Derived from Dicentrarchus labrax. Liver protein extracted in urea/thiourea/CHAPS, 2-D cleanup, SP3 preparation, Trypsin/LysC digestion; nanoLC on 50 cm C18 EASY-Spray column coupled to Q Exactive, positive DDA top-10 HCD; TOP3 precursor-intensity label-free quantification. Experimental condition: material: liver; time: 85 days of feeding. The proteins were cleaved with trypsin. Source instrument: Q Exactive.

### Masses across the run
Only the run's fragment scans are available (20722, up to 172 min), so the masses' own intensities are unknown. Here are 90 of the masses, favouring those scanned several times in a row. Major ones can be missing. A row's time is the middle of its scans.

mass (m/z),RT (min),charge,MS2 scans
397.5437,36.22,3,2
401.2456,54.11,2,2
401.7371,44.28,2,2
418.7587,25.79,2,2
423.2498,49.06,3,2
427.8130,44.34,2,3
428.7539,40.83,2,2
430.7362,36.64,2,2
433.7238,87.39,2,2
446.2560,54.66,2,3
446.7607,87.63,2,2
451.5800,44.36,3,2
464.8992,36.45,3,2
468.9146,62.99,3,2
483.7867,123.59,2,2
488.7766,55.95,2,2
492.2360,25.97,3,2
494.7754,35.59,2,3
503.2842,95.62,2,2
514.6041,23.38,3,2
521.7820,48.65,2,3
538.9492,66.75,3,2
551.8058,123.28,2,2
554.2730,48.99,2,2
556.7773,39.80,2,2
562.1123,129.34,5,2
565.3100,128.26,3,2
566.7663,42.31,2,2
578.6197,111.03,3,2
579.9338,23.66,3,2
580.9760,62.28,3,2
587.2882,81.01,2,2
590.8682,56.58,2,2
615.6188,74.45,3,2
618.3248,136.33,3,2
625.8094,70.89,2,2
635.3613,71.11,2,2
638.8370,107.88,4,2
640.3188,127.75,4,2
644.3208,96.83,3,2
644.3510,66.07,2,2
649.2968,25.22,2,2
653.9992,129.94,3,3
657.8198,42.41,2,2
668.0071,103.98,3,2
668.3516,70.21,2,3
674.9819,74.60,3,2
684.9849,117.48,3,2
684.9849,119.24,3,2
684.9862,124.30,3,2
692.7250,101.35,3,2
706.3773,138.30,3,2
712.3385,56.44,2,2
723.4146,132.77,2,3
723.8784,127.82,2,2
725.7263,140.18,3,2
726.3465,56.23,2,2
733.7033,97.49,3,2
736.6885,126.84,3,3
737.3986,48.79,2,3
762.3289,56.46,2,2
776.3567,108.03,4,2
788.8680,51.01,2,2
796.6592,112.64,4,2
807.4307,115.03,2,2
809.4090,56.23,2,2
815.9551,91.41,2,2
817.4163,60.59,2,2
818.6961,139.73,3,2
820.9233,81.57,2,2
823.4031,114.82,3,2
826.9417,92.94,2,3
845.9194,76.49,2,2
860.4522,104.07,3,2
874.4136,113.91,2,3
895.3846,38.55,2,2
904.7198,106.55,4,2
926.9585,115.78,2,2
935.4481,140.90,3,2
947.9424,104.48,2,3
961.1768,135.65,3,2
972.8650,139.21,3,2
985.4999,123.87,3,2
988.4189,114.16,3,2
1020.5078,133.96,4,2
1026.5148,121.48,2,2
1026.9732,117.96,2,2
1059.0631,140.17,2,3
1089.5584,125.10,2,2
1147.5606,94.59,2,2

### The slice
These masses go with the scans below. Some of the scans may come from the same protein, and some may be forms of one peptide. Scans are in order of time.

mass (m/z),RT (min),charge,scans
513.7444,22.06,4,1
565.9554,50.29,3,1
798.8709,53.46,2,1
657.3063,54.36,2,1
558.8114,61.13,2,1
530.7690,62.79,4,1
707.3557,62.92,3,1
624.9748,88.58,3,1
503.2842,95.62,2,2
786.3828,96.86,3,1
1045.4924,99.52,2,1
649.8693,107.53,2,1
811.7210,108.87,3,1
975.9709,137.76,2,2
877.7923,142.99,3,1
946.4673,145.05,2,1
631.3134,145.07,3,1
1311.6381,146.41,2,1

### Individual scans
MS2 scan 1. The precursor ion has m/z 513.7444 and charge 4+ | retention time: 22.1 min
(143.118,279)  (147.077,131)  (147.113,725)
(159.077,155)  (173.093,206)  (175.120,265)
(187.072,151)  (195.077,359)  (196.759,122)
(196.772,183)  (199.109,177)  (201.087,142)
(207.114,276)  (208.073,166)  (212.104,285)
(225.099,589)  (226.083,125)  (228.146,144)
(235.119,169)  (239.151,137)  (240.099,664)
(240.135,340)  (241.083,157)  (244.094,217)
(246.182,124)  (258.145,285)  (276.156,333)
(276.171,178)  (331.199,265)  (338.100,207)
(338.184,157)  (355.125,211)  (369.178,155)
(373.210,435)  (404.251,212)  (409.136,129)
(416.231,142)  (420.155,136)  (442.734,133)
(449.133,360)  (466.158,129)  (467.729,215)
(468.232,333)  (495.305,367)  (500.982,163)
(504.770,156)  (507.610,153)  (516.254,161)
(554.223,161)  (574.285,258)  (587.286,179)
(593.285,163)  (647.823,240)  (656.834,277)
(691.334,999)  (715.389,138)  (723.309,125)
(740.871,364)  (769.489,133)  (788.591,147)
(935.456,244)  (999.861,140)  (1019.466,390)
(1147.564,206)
Candidates, best first:
* EQQDAVSFKDENEQKEK: 0.99
Protein: SKICH domain-containing protein (calcoco2, A0A8C4NZ08)
Labelled peaks: 691.334 is y11^2; 147.113 is y1; 240.099 is b2-H2O; 1019.466 is y8; 740.871 is y12^2; 276.156 is y2; 258.145 is y2-H2O; 574.285 is y9^2; 647.823 is y10^2; 404.251 is y3; 1147.564 is y9; 554.223 is b5-H2O; 241.083 is b2-NH3

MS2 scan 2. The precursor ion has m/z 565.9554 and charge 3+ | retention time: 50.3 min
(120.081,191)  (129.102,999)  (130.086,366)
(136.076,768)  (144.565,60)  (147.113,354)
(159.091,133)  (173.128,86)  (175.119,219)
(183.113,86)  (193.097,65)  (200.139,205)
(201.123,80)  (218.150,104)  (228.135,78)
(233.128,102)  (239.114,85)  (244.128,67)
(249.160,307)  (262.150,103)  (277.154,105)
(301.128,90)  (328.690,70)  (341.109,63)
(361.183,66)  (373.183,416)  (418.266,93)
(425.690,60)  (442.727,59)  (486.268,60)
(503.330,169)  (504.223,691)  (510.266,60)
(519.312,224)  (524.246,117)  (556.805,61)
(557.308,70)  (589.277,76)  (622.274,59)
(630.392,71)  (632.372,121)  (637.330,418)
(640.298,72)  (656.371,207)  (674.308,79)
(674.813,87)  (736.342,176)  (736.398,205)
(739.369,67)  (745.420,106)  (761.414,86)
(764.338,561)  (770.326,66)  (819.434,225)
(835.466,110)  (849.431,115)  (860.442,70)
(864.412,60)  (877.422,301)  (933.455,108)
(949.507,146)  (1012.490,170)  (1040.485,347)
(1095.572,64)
Candidates, best first:
* RTDMPYLYHTSLAK: 0.99
Protein: Alpha-galactosidase (LOC127367454, A0A8C4HQQ1)
Labelled peaks: 129.102 is y1-H2O; 136.076 is imm(Y); 504.223 is b4; 764.338 is b6; 373.183 is b3; 130.086 is y1-NH3; 147.113 is y1; 1040.485 is b8; 249.160 is YL-CO internal; 877.422 is b7; 819.434 is y7; 519.312 is y5; 656.371 is y6; 200.139 is y2-H2O; 736.342 is a6; 1012.490 is a8; 849.431 is a7; 277.154 is YL internal; 218.150 is y2; 418.266 is y4; 301.128 is YH internal; 674.813 is b11-H2O^2 iso1; 239.114 is HT internal; 201.123 is y2-NH3; 674.308 is b11-H2O^2; 589.277 is b9^2; 328.690 is y6^2; 1095.572 is y9

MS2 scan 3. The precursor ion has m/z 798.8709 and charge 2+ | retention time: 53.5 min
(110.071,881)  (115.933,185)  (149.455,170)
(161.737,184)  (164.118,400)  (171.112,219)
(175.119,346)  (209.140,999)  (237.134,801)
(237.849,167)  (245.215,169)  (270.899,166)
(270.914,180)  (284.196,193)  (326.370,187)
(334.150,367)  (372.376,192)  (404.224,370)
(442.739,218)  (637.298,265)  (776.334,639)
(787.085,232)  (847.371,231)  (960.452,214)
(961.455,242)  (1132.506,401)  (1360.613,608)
Candidates, best first:
* HVDIGDLAPC[Carbamidomethyl]DTQR: 0.90
Protein: malate synthase (A0A8C4DS55)
Labelled peaks: 209.140 is a2; 110.071 is imm(H); 237.134 is b2; 776.334 is y6; 1360.613 is y12; 1132.506 is y10; 404.224 is y3; 334.150 is b3-H2O; 175.119 is y1; 637.298 is b6; 961.455 is y8 iso1; 847.371 is y7; 171.112 is IG internal; 960.452 is y8

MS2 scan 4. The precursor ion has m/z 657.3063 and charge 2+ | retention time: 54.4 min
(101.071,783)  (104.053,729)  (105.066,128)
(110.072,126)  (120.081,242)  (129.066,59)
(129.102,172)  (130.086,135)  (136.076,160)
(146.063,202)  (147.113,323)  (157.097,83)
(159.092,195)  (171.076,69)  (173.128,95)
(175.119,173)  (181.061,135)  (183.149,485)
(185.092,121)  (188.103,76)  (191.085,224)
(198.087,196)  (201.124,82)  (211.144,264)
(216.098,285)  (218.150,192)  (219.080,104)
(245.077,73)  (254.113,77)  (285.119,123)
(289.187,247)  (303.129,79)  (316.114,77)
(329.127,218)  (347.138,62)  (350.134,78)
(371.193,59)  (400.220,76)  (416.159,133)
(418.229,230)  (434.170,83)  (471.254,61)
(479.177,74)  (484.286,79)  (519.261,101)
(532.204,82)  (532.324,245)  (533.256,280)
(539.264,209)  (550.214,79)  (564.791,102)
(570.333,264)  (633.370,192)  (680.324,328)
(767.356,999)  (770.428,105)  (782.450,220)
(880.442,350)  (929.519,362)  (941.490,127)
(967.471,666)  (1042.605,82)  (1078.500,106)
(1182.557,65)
Candidates, best first:
* MSQSLSFDEAAK: 0.99
Protein: SKICH domain-containing protein (calcoco2, A0A8C4NZ08)
Labelled peaks: 767.356 is y7; 101.071 is imm(Q); 104.053 is imm(M); 967.471 is y9; 880.442 is y8; 680.324 is y6; 147.113 is y1; 216.098 is SQ internal; 533.256 is y5; 289.187 is y3; 120.081 is imm(F); 418.229 is y4; 191.085 is a2; 329.127 is b3-H2O; 539.264 is y10-H2O^2; 198.087 is SQ-H2O internal; 218.150 is y2; 129.102 is y1-H2O; 130.086 is y1-NH3; 416.159 is b4-H2O; 285.119 is SQS-H2O internal; 1078.500 is y10-NH3; 219.080 is b2; 434.170 is b4; 201.124 is y2-NH3; 303.129 is SQS internal; 350.134 is SFD internal; 316.114 is DEA internal; 188.103 is SQ-CO internal; 400.220 is y4-H2O; 479.177 is SFDE internal; 245.077 is DE internal; 1182.557 is y11; 347.138 is b3

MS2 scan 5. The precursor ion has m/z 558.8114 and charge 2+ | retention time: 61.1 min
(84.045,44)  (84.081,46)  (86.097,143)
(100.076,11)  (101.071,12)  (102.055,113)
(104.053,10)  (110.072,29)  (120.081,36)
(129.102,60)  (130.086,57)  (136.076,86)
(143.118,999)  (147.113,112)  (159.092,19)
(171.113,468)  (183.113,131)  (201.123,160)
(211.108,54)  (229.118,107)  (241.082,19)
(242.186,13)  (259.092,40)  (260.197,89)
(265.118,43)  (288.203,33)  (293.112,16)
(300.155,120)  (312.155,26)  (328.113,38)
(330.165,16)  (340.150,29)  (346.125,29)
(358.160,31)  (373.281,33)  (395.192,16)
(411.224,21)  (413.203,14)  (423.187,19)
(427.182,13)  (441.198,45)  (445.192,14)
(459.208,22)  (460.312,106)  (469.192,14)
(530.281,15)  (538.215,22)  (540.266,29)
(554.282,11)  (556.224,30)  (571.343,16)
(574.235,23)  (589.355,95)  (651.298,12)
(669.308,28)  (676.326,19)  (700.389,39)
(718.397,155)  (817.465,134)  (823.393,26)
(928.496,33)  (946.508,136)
Candidates, best first:
* AVEVEESLIK: 0.99
Protein: Ezrin a (ezra, A0A8P4KIT7)
Labelled peaks: 143.118 is a2; 171.113 is b2; 201.123 is SL internal; 718.397 is y6; 86.097 is imm(L/I); 946.508 is y8; 817.465 is y7; 183.113 is SL-H2O internal; 300.155 is b3; 102.055 is imm(E); 147.113 is y1; 229.118 is VE internal; 460.312 is y4; 589.355 is y5; 260.197 is y2; 129.102 is y1-H2O; 130.086 is y1-NH3; 211.108 is VE-H2O internal; 84.081 is imm(K-NH3); 84.045 is imm(E-H2O); 259.092 is EE internal; 700.389 is y6-H2O; 328.113 is EES-H2O internal; 373.281 is y3; 928.496 is y8-H2O; 358.160 is EVE internal; 340.150 is EVE-H2O internal; 346.125 is EES internal; 312.155 is ESL-H2O internal; 459.208 is EESL internal; 241.082 is EE-H2O internal; 571.343 is y5-H2O; 330.165 is ESL internal; 445.192 is VEES internal; 242.186 is y2-H2O

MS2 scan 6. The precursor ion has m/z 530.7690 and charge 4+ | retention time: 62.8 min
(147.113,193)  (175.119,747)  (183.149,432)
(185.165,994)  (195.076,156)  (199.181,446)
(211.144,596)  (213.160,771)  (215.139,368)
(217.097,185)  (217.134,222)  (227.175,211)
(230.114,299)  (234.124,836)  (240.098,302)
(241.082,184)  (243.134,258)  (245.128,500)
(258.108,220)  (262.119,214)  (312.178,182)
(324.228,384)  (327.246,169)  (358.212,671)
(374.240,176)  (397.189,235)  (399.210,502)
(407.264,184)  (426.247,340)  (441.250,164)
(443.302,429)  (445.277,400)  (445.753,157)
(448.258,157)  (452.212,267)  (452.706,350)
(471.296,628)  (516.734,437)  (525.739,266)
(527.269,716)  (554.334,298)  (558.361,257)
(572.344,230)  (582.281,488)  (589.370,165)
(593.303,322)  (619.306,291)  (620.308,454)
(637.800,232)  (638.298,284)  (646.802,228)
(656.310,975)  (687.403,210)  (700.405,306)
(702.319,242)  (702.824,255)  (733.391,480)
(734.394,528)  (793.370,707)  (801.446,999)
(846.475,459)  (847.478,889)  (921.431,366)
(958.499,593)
Candidates, best first:
* FPLITQQELEQHEQSHR: 0.98
Protein: SKICH domain-containing protein (calcoco2, A0A8C4NZ08)
Labelled peaks: 656.310 is y5; 175.119 is y1; 527.269 is y4; 793.370 is y6; 358.212 is b3; 471.296 is b4; 399.210 is y3; 245.128 is b2; 582.281 is y9^2; 516.734 is y8-H2O^2; 443.302 is a4; 324.228 is PLI internal; 921.431 is y7; 452.706 is y7-NH3^2; 700.405 is b6; 554.334 is b5-H2O; 638.298 is y5-H2O; 452.212 is y7-H2O^2; 525.739 is y8^2; 702.824 is y11-NH3^2 iso1; 702.319 is y11-NH3^2; 397.189 is y6^2; 637.800 is y10-H2O^2; 572.344 is b5; 646.802 is y10^2; 217.134 is a2; 312.178 is y2

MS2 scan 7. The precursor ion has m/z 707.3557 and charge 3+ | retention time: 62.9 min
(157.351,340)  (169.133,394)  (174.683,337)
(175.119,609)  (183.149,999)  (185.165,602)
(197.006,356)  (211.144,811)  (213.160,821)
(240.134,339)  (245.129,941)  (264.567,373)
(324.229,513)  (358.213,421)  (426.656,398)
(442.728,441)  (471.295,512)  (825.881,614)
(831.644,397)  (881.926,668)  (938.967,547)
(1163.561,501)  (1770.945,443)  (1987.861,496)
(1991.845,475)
Same neutral mass as scan 6, in a different charge state and at about the same time. The peaks in common include that scan's b2, b3, b4 and y1.
Candidates, best first:
* FPLITQQELEQHEQSHR: 0.90
Protein: SKICH domain-containing protein (calcoco2, A0A8C4NZ08)
Labelled peaks: 245.129 is b2; 881.926 is y14^2; 175.119 is y1; 324.229 is PLI internal; 471.295 is b4; 1163.561 is y9; 358.213 is b3

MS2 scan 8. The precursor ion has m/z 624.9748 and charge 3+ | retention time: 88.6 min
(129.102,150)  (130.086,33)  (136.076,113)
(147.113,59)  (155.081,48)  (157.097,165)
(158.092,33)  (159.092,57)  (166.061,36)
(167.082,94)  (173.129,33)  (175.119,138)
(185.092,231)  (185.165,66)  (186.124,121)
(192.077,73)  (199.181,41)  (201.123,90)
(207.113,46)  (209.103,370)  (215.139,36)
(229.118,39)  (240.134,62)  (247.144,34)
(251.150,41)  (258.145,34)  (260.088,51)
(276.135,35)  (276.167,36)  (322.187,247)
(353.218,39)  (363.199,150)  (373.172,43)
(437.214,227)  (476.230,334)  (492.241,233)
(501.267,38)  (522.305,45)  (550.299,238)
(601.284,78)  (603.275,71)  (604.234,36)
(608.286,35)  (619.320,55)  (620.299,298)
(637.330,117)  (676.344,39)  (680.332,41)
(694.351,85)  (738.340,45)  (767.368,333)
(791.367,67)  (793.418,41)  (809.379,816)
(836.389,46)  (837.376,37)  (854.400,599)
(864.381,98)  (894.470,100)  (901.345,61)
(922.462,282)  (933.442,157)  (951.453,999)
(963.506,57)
Candidates, best first:
* AHLDLSGDLPSFQESTR: 0.99
Protein: malate synthase (A0A8C4DS55)
Labelled peaks: 951.453 is y8; 809.379 is b8; 854.400 is y7; 209.103 is b2; 476.230 is y8^2; 767.368 is y6; 620.299 is y5; 922.462 is b9; 322.187 is b3; 550.299 is b5; 492.241 is y4; 185.092 is PS internal; 437.214 is b4; 157.097 is PS-CO internal; 933.442 is y8-H2O; 363.199 is y3; 175.119 is y1; 637.330 is b6; 894.470 is a9; 167.082 is PS-H2O internal; 201.123 is LS internal; 694.351 is b7; 603.275 is y5-NH3; 791.367 is b8-H2O; 240.134 is LSG-H2O internal; 619.320 is b6-H2O; 260.088 is SGD internal; 836.389 is y7-H2O; 522.305 is a5; 373.172 is DLSG internal; 251.150 is HL internal; 229.118 is LD internal; 676.344 is b7-H2O; 837.376 is y7-NH3; 276.167 is y2; 276.135 is FQ internal; 258.145 is LSG internal; 158.092 is y1-NH3; 173.129 is LS-CO internal

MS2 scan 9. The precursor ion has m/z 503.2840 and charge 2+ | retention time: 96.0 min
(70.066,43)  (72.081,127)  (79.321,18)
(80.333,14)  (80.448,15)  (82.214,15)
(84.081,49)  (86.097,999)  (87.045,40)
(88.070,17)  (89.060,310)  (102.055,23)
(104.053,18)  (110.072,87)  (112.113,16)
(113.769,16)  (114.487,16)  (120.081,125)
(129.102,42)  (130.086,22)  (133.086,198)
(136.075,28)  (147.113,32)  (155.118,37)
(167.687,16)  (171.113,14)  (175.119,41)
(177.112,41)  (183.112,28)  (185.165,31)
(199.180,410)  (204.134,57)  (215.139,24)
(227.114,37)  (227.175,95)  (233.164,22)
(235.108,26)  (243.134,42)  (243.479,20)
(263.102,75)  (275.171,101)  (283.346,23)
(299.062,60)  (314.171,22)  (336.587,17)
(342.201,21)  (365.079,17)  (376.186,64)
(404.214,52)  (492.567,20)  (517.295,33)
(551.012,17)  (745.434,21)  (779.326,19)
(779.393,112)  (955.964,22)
Candidates, best first:
* LIDFLEAGK: 0.99
Protein: RNA helicase (LOC127355885, A0A8C4FHE4)
Labelled peaks: 86.097 is imm(L/I); 199.180 is a2; 120.081 is imm(F); 779.393 is y7; 275.171 is y3; 227.175 is b2; 263.102 is DF internal; 376.186 is IDF internal; 204.134 is y2; 404.214 is y4; 84.081 is imm(K-NH3); 129.102 is y1-H2O; 243.134 is LE internal; 517.295 is y5; 147.113 is y1; 235.108 is DF-CO internal; 215.139 is LE-CO internal; 102.055 is imm(E); 130.086 is y1-NH3; 314.171 is LEA internal; 342.201 is b3

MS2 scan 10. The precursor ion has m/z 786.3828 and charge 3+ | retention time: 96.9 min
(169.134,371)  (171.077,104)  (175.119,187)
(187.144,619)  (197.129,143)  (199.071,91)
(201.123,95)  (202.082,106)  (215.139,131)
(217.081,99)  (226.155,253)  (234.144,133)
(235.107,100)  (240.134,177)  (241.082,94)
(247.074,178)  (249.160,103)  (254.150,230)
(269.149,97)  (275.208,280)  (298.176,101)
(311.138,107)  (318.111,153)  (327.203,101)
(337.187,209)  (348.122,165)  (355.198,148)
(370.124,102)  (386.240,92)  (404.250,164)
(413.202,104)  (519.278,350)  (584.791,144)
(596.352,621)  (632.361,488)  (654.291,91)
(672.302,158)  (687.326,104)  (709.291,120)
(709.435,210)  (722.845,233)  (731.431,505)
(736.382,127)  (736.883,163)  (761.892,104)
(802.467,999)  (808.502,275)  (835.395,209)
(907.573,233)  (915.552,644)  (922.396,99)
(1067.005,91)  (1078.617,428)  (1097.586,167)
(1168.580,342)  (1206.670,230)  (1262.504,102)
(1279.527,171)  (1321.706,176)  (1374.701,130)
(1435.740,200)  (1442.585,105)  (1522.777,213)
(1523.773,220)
Candidates, best first:
* GPVTDMAYSNDGAYLAVIDEKK: 0.99
Protein: WD repeat-containing protein 1 (WDR1, E6ZG03)
Labelled peaks: 802.467 is y7; 915.552 is y8; 731.431 is y6; 632.361 is y5; 1078.617 is y9; 169.134 is PV-CO internal; 519.278 is y4; 275.208 is y2; 226.155 is a3; 254.150 is b3; 1206.670 is y11; 1523.773 is y14 iso1; 1522.777 is y14; 337.187 is b4-H2O; 1435.740 is y13; 247.074 is DM internal; 1321.706 is y12; 1279.527 is b13; 348.122 is TDM internal; 404.250 is y3; 672.302 is b7; 318.111 is DMA internal; 355.198 is b4; 197.129 is PV internal; 202.082 is SN internal; 1442.585 is b14; 413.202 is PVTD internal; 761.892 is y14^2; 1262.504 is b13-NH3; 298.176 is PVT internal; 327.203 is a4; 235.107 is AY internal; 922.396 is b9; 217.081 is TD internal; 201.123 is VT internal; 386.240 is y3-H2O; 199.071 is TD-H2O internal; 654.291 is b7-H2O

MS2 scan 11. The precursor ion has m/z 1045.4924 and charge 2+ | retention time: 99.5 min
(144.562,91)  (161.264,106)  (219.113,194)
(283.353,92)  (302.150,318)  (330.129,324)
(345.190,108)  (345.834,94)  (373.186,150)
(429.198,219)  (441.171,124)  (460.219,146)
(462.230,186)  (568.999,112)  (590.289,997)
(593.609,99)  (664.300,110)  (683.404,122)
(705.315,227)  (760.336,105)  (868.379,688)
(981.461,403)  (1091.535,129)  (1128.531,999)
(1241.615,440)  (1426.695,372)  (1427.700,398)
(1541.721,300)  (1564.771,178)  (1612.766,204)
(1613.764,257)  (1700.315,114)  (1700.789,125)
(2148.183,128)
Candidates, best first:
* FATASADGQIFIYDGATGER: 0.99
Protein: WD repeat-containing protein 1 (WDR1, E6ZG03)
Labelled peaks: 1128.531 is y10; 590.289 is y6; 868.379 is y8; 1241.615 is y11; 981.461 is y9; 1427.700 is y13 iso1; 1426.695 is y13; 302.150 is b3-H2O; 1541.721 is y14; 1613.764 is y15 iso1; 705.315 is y7; 1612.766 is y15; 219.113 is b2; 462.230 is y4; 373.186 is b4-H2O; 460.219 is b5-H2O; 664.300 is b7

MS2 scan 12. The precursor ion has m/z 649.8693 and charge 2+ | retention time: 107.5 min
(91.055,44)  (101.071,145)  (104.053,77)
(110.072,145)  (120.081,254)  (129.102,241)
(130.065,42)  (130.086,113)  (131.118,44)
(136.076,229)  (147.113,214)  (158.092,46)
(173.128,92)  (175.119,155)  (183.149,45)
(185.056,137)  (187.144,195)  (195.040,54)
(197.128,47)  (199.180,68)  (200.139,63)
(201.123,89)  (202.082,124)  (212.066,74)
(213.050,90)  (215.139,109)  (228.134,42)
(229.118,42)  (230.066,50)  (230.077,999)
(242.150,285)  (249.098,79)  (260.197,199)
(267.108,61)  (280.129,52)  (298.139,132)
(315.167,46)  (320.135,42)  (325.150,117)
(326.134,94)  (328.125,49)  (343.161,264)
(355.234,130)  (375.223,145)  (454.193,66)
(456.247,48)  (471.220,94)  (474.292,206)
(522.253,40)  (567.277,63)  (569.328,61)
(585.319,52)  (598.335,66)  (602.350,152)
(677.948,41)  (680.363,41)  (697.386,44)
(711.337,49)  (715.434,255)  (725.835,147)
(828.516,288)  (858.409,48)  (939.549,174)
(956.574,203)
Candidates, best first:
* DNIQLLQVDLK: 0.99
Protein: SKICH domain-containing protein (calcoco2, A0A8C4NZ08)
Labelled peaks: 230.077 is b2; 828.516 is y7; 242.150 is IQ internal; 343.161 is b3; 715.434 is y6; 129.102 is y1-H2O; 147.113 is y1; 474.292 is y4; 956.574 is y8; 260.197 is y2; 939.549 is y8-NH3; 602.350 is y5; 101.071 is imm(Q); 375.223 is y3; 355.234 is IQL internal; 202.082 is a2; 325.150 is b3-H2O; 130.086 is y1-NH3; 471.220 is b4; 326.134 is b3-NH3; 213.050 is b2-NH3; 201.123 is DL-CO internal; 212.066 is b2-H2O; 454.193 is b4-NH3; 200.139 is NI-CO internal; 567.277 is b5-NH3; 585.319 is y5-NH3; 456.247 is LQVD internal; 315.167 is a3; 697.386 is b6; 229.118 is DL internal; 228.134 is NI internal; 680.363 is b6-NH3

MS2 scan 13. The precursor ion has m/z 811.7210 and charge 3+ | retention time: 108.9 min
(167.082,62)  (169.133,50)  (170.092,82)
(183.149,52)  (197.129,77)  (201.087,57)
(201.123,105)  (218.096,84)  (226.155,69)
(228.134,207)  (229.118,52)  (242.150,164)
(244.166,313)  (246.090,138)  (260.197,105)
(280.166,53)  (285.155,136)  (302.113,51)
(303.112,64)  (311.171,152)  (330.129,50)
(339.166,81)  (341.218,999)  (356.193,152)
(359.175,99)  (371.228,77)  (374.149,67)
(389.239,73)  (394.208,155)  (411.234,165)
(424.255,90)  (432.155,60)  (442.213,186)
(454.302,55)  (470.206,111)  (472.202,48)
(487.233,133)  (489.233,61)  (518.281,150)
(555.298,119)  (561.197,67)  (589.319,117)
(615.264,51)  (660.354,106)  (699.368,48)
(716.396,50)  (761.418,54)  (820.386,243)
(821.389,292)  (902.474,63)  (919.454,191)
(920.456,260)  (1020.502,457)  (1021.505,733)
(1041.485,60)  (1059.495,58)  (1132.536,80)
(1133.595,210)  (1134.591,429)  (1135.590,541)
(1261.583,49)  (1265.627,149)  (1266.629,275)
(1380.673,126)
Candidates, best first: not identified

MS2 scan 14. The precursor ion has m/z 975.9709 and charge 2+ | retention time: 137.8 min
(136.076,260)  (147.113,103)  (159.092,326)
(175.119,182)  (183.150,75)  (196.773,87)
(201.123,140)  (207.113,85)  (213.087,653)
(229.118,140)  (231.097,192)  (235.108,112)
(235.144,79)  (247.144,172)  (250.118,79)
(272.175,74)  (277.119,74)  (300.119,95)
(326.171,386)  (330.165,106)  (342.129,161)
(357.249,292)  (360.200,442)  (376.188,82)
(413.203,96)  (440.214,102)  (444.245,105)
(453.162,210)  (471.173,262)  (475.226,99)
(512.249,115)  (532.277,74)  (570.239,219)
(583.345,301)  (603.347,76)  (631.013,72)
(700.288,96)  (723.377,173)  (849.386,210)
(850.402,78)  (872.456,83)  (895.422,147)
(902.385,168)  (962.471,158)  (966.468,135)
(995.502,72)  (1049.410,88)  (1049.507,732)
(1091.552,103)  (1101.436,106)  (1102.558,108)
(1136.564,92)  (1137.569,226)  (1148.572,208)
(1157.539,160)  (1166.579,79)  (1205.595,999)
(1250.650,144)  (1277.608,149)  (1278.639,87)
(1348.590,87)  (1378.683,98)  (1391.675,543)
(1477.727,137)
Candidates, best first:
* FSPDLWGVSLC[Carbamidomethyl]TIDGQR: 0.99
Protein: glutaminase (LOC127376777, A0A8C4INE8)
Labelled peaks: 1205.595 is y11; 1049.507 is y9; 1391.675 is y12; 360.200 is y3; 326.171 is PDL internal; 159.092 is imm(W); 849.386 is y7; 1148.572 is y10; 175.119 is y1; 962.471 is y8; 512.249 is PDLW internal; 235.108 is b2; 1102.558 is b10; 330.165 is TID internal; 475.226 is y4; 413.203 is SPDL internal; 300.119 is SPD internal; 207.113 is a2; 850.402 is y15-NH3^2

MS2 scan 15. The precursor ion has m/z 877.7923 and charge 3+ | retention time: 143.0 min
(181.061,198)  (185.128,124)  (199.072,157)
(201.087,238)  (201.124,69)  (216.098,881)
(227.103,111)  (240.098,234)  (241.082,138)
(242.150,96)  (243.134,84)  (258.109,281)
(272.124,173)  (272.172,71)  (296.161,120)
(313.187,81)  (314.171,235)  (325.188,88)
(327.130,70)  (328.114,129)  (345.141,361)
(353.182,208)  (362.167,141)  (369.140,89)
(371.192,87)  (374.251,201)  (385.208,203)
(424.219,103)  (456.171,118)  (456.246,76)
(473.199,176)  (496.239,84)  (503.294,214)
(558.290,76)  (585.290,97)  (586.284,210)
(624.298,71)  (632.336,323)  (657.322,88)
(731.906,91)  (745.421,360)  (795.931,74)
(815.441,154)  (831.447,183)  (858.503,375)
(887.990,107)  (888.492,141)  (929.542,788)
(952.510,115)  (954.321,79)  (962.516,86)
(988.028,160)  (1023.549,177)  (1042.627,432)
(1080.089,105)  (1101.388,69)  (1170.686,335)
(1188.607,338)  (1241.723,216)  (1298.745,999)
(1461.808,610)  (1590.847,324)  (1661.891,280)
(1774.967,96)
Candidates, best first:
* SQEQLAAELAEYGAQIALLEEAKR: 0.99
Protein: Ezrin a (ezra, A0A8P4KIT7)
Labelled peaks: 1298.745 is y12; 216.098 is b2; 929.542 is y8; 1461.808 is y13; 1042.627 is y9; 858.503 is y7; 345.141 is b3; 745.421 is y6; 1170.686 is y10; 1590.847 is y14; 632.336 is y5; 258.109 is QE internal; 1661.891 is y15; 201.087 is AE internal; 314.171 is AEL internal; 240.098 is QE-H2O internal; 1241.723 is y11; 503.294 is y4; 586.284 is b5; 353.182 is EQL-H2O internal; 385.208 is LAAE internal; 374.251 is y3; 831.447 is y15^2; 1023.549 is y19^2; 473.199 is b4; 272.124 is AAE internal; 988.028 is y18^2; 199.072 is b2-NH3; 888.492 is y16^2 iso1; 328.114 is b3-NH3; 185.128 is LA internal; 296.161 is AEL-H2O internal; 456.171 is b4-NH3; 952.510 is y17^2; 887.990 is y16^2; 1080.089 is y20^2; 242.150 is QL internal; 1774.967 is y16; 657.322 is b6; 371.192 is EQL internal; 243.134 is EL internal; 313.187 is QLA internal; 558.290 is a5; 795.931 is y14^2; 327.130 is b3-H2O

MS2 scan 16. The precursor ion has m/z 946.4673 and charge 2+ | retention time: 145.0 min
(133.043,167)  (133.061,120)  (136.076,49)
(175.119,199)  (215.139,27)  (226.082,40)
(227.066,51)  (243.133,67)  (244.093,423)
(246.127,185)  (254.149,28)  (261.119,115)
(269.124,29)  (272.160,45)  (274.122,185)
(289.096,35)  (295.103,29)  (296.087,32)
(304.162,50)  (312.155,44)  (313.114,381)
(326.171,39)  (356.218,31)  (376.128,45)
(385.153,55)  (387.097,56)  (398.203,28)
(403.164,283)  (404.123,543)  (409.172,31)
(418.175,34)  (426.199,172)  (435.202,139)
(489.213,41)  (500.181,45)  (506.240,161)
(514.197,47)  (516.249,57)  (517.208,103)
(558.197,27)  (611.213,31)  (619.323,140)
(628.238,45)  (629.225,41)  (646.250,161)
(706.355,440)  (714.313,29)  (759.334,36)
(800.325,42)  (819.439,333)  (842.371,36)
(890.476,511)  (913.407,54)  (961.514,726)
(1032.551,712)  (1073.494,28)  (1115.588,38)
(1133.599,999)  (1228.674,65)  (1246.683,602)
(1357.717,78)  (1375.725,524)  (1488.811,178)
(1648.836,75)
Candidates, best first:
* DQC[Carbamidomethyl]LELTAAALSLAMER: 0.99
Protein: Proteasome subunit beta (A0A8P4KCH3)
Labelled peaks: 1133.599 is y11; 961.514 is y9; 1032.551 is y10; 1246.683 is y12; 404.123 is b3; 1375.725 is y13; 890.476 is y8; 706.355 is y6; 244.093 is b2; 819.439 is y7; 403.164 is C[Carbamidomethyl]LE internal; 175.119 is y1; 246.127 is C[Carbamidomethyl]L-CO internal; 274.122 is C[Carbamidomethyl]L internal; 1488.811 is y14; 133.043 is imm(C(cam)); 506.240 is y4; 646.250 is b5; 619.323 is y5; 435.202 is y3; 517.208 is b4; 1357.717 is y13-H2O; 1648.836 is y15; 243.133 is LE internal; 1228.674 is y12-H2O; 516.249 is C[Carbamidomethyl]LEL internal; 387.097 is b3-NH3; 385.153 is C[Carbamidomethyl]LE-H2O internal; 913.407 is b8-H2O; 227.066 is b2-NH3; 304.162 is y2; 500.181 is b4-NH3; 628.238 is b5-H2O; 272.160 is ALS internal; 376.128 is a3; 489.213 is y4-NH3; 629.225 is b5-NH3; 226.082 is b2-H2O; 1115.588 is y11-H2O; 842.371 is b7-H2O; 759.334 is b6; 289.096 is QC[Carbamidomethyl] internal; 418.175 is y3-NH3; 356.218 is LEL internal; 1073.494 is b10; 254.149 is ALS-H2O internal; 215.139 is LT internal

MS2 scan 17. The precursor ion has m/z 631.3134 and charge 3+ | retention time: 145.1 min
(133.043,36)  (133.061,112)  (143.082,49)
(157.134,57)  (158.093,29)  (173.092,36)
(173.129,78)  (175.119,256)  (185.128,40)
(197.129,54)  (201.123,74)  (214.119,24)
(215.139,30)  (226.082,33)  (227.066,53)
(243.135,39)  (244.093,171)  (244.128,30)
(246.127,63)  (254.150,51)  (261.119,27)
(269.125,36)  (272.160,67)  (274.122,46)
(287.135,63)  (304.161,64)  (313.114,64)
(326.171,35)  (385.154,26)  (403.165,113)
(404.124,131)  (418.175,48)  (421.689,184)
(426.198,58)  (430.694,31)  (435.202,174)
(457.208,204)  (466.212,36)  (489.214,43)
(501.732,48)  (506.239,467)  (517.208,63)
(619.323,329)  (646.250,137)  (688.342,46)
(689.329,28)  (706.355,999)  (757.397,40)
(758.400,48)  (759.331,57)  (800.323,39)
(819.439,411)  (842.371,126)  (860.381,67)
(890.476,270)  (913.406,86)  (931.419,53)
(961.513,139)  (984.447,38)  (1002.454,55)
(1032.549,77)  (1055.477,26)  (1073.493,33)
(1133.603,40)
Same neutral mass as scan 16, at another charge and at about the same time. The peaks in common include scan 16's y4, y5, y6, y7, y8, y9, y10 and y11.
Candidates, best first:
* DQC[Carbamidomethyl]LELTAAALSLAMER: 0.99
Protein: Proteasome subunit beta (A0A8P4KCH3)
Labelled peaks: 706.355 is y6; 506.239 is y4; 819.439 is y7; 619.323 is y5; 890.476 is y8; 175.119 is y1; 435.202 is y3; 244.093 is b2; 961.513 is y9; 646.250 is b5; 404.124 is b3; 842.371 is b7-H2O; 403.165 is C[Carbamidomethyl]LE internal; 913.406 is b8-H2O; 173.129 is LS-CO internal; 1032.549 is y10; 201.123 is LS internal; 860.381 is b7; 272.160 is ALS internal; 304.161 is y2; 246.127 is C[Carbamidomethyl]L-CO internal; 287.135 is y2-NH3; 517.208 is b4; 759.331 is b6; 157.134 is AL-CO internal; 1002.454 is b9; 197.129 is LT-H2O internal; 931.419 is b8; 227.066 is b2-NH3; 254.150 is ALS-H2O internal; 143.082 is AA internal; 418.175 is y3-NH3; 688.342 is y6-H2O; 274.122 is C[Carbamidomethyl]L internal; 489.214 is y4-NH3; 185.128 is AL internal; 1133.603 is y11; 243.135 is LE internal; 984.447 is b9-H2O; 173.092 is TA internal; 133.043 is imm(C(cam)); 226.082 is b2-H2O; 1073.493 is b10; 215.139 is LT internal; 244.128 is TAA internal; 158.093 is y1-NH3; 689.329 is y6-NH3; 385.154 is C[Carbamidomethyl]LE-H2O internal; 1055.477 is b10-H2O; 214.119 is AAA internal

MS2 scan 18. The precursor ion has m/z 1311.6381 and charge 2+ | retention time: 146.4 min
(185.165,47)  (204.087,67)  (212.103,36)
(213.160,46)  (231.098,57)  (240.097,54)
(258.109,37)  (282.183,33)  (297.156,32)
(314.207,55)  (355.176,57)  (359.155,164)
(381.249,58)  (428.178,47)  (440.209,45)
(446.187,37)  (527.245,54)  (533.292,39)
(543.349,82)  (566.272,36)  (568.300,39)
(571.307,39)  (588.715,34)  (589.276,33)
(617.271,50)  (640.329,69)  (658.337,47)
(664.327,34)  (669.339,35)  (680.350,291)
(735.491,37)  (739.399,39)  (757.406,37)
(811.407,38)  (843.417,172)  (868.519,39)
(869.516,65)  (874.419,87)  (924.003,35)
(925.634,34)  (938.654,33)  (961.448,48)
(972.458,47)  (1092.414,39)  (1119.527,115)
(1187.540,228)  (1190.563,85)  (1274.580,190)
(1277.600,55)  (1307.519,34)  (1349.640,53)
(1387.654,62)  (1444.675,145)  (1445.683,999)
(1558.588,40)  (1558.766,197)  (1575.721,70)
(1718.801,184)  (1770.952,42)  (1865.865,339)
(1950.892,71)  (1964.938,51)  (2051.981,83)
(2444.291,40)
Candidates, best first:
* LVTEQSVFC[Carbamidomethyl]LPASAFEYPNFFR: 0.99
Protein: Tyrosine aminotransferase (tat, A0A8P4G758)
Labelled peaks: 1445.683 is y12; 1865.865 is y15; 680.350 is y5; 1558.766 is y13; 1718.801 is y14; 843.417 is y6; 359.155 is TEQ internal; 1119.527 is y8; 1190.563 is y9; 2051.981 is y17; 640.329 is b6-H2O; 231.098 is TE internal; 314.207 is b3; 1277.600 is y10; 240.097 is EQ-H2O internal; 1964.938 is y16; 185.165 is a2; 658.337 is b6; 972.458 is y7; 213.160 is b2; 571.307 is b5; 739.399 is b7-H2O; 258.109 is EQ internal; 446.187 is TEQS internal; 757.406 is b7; 212.103 is PN internal; 566.272 is y4-NH3; 282.183 is LPA internal

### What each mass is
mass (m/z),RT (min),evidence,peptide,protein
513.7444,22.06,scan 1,EQQDAVSFKDENEQKEK,calcoco2
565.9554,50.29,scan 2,RTDMPYLYHTSLAK,Alpha-galactosidase (A0A8C4HQQ1)
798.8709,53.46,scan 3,HVDIGDLAPC[Carbamidomethyl]DTQR,malate synthase (A0A8C4DS55)
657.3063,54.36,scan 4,MSQSLSFDEAAK,calcoco2
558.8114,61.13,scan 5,AVEVEESLIK,ezra
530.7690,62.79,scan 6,FPLITQQELEQHEQSHR,calcoco2
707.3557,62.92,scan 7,FPLITQQELEQHEQSHR,calcoco2
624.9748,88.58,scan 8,AHLDLSGDLPSFQESTR,malate synthase (A0A8C4DS55)
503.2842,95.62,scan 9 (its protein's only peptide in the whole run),LIDFLEAGK,RNA helicase (A0A8C4FHE4) (rests on one peptide)
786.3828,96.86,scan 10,GPVTDMAYSNDGAYLAVIDEKK,WDR1
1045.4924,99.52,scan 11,FATASADGQIFIYDGATGER,WDR1
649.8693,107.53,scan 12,DNIQLLQVDLK,calcoco2
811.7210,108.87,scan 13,not assigned,-
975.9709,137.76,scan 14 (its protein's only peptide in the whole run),FSPDLWGVSLC[Carbamidomethyl]TIDGQR,glutaminase (A0A8C4INE8) (rests on one peptide)
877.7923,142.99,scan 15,SQEQLAAELAEYGAQIALLEEAKR,ezra
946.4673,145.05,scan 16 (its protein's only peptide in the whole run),DQC[Carbamidomethyl]LELTAAALSLAMER,Proteasome subunit beta (A0A8P4KCH3) (rests on one peptide)
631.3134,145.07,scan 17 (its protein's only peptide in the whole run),DQC[Carbamidomethyl]LELTAAALSLAMER,Proteasome subunit beta (A0A8P4KCH3) (rests on one peptide)
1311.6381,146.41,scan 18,LVTEQSVFC[Carbamidomethyl]LPASAFEYPNFFR,tat

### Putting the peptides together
- Scans 1, 4, 6, 7 and 12: 4 peptides of SKICH domain-containing protein (calcoco2, A0A8C4NZ08). These scans cover residues 210-226, 282-293, 350-360 and 594-610 of its 636 residues.
- Scans 3 and 8: 2 peptides of malate synthase (A0A8C4DS55). These scans cover residues 64-80 and 101-114 of its 553 residues.
- Scans 5 and 15: 2 peptides of Ezrin a (ezra, A0A8P4KIT7). These scans cover residues 413-436 and 449-458 of its 594 residues.
- Scans 10 and 11: 2 peptides of WD repeat-containing protein 1 (WDR1, E6ZG03). These scans cover residues 204-223 and 496-517 of its 612 residues.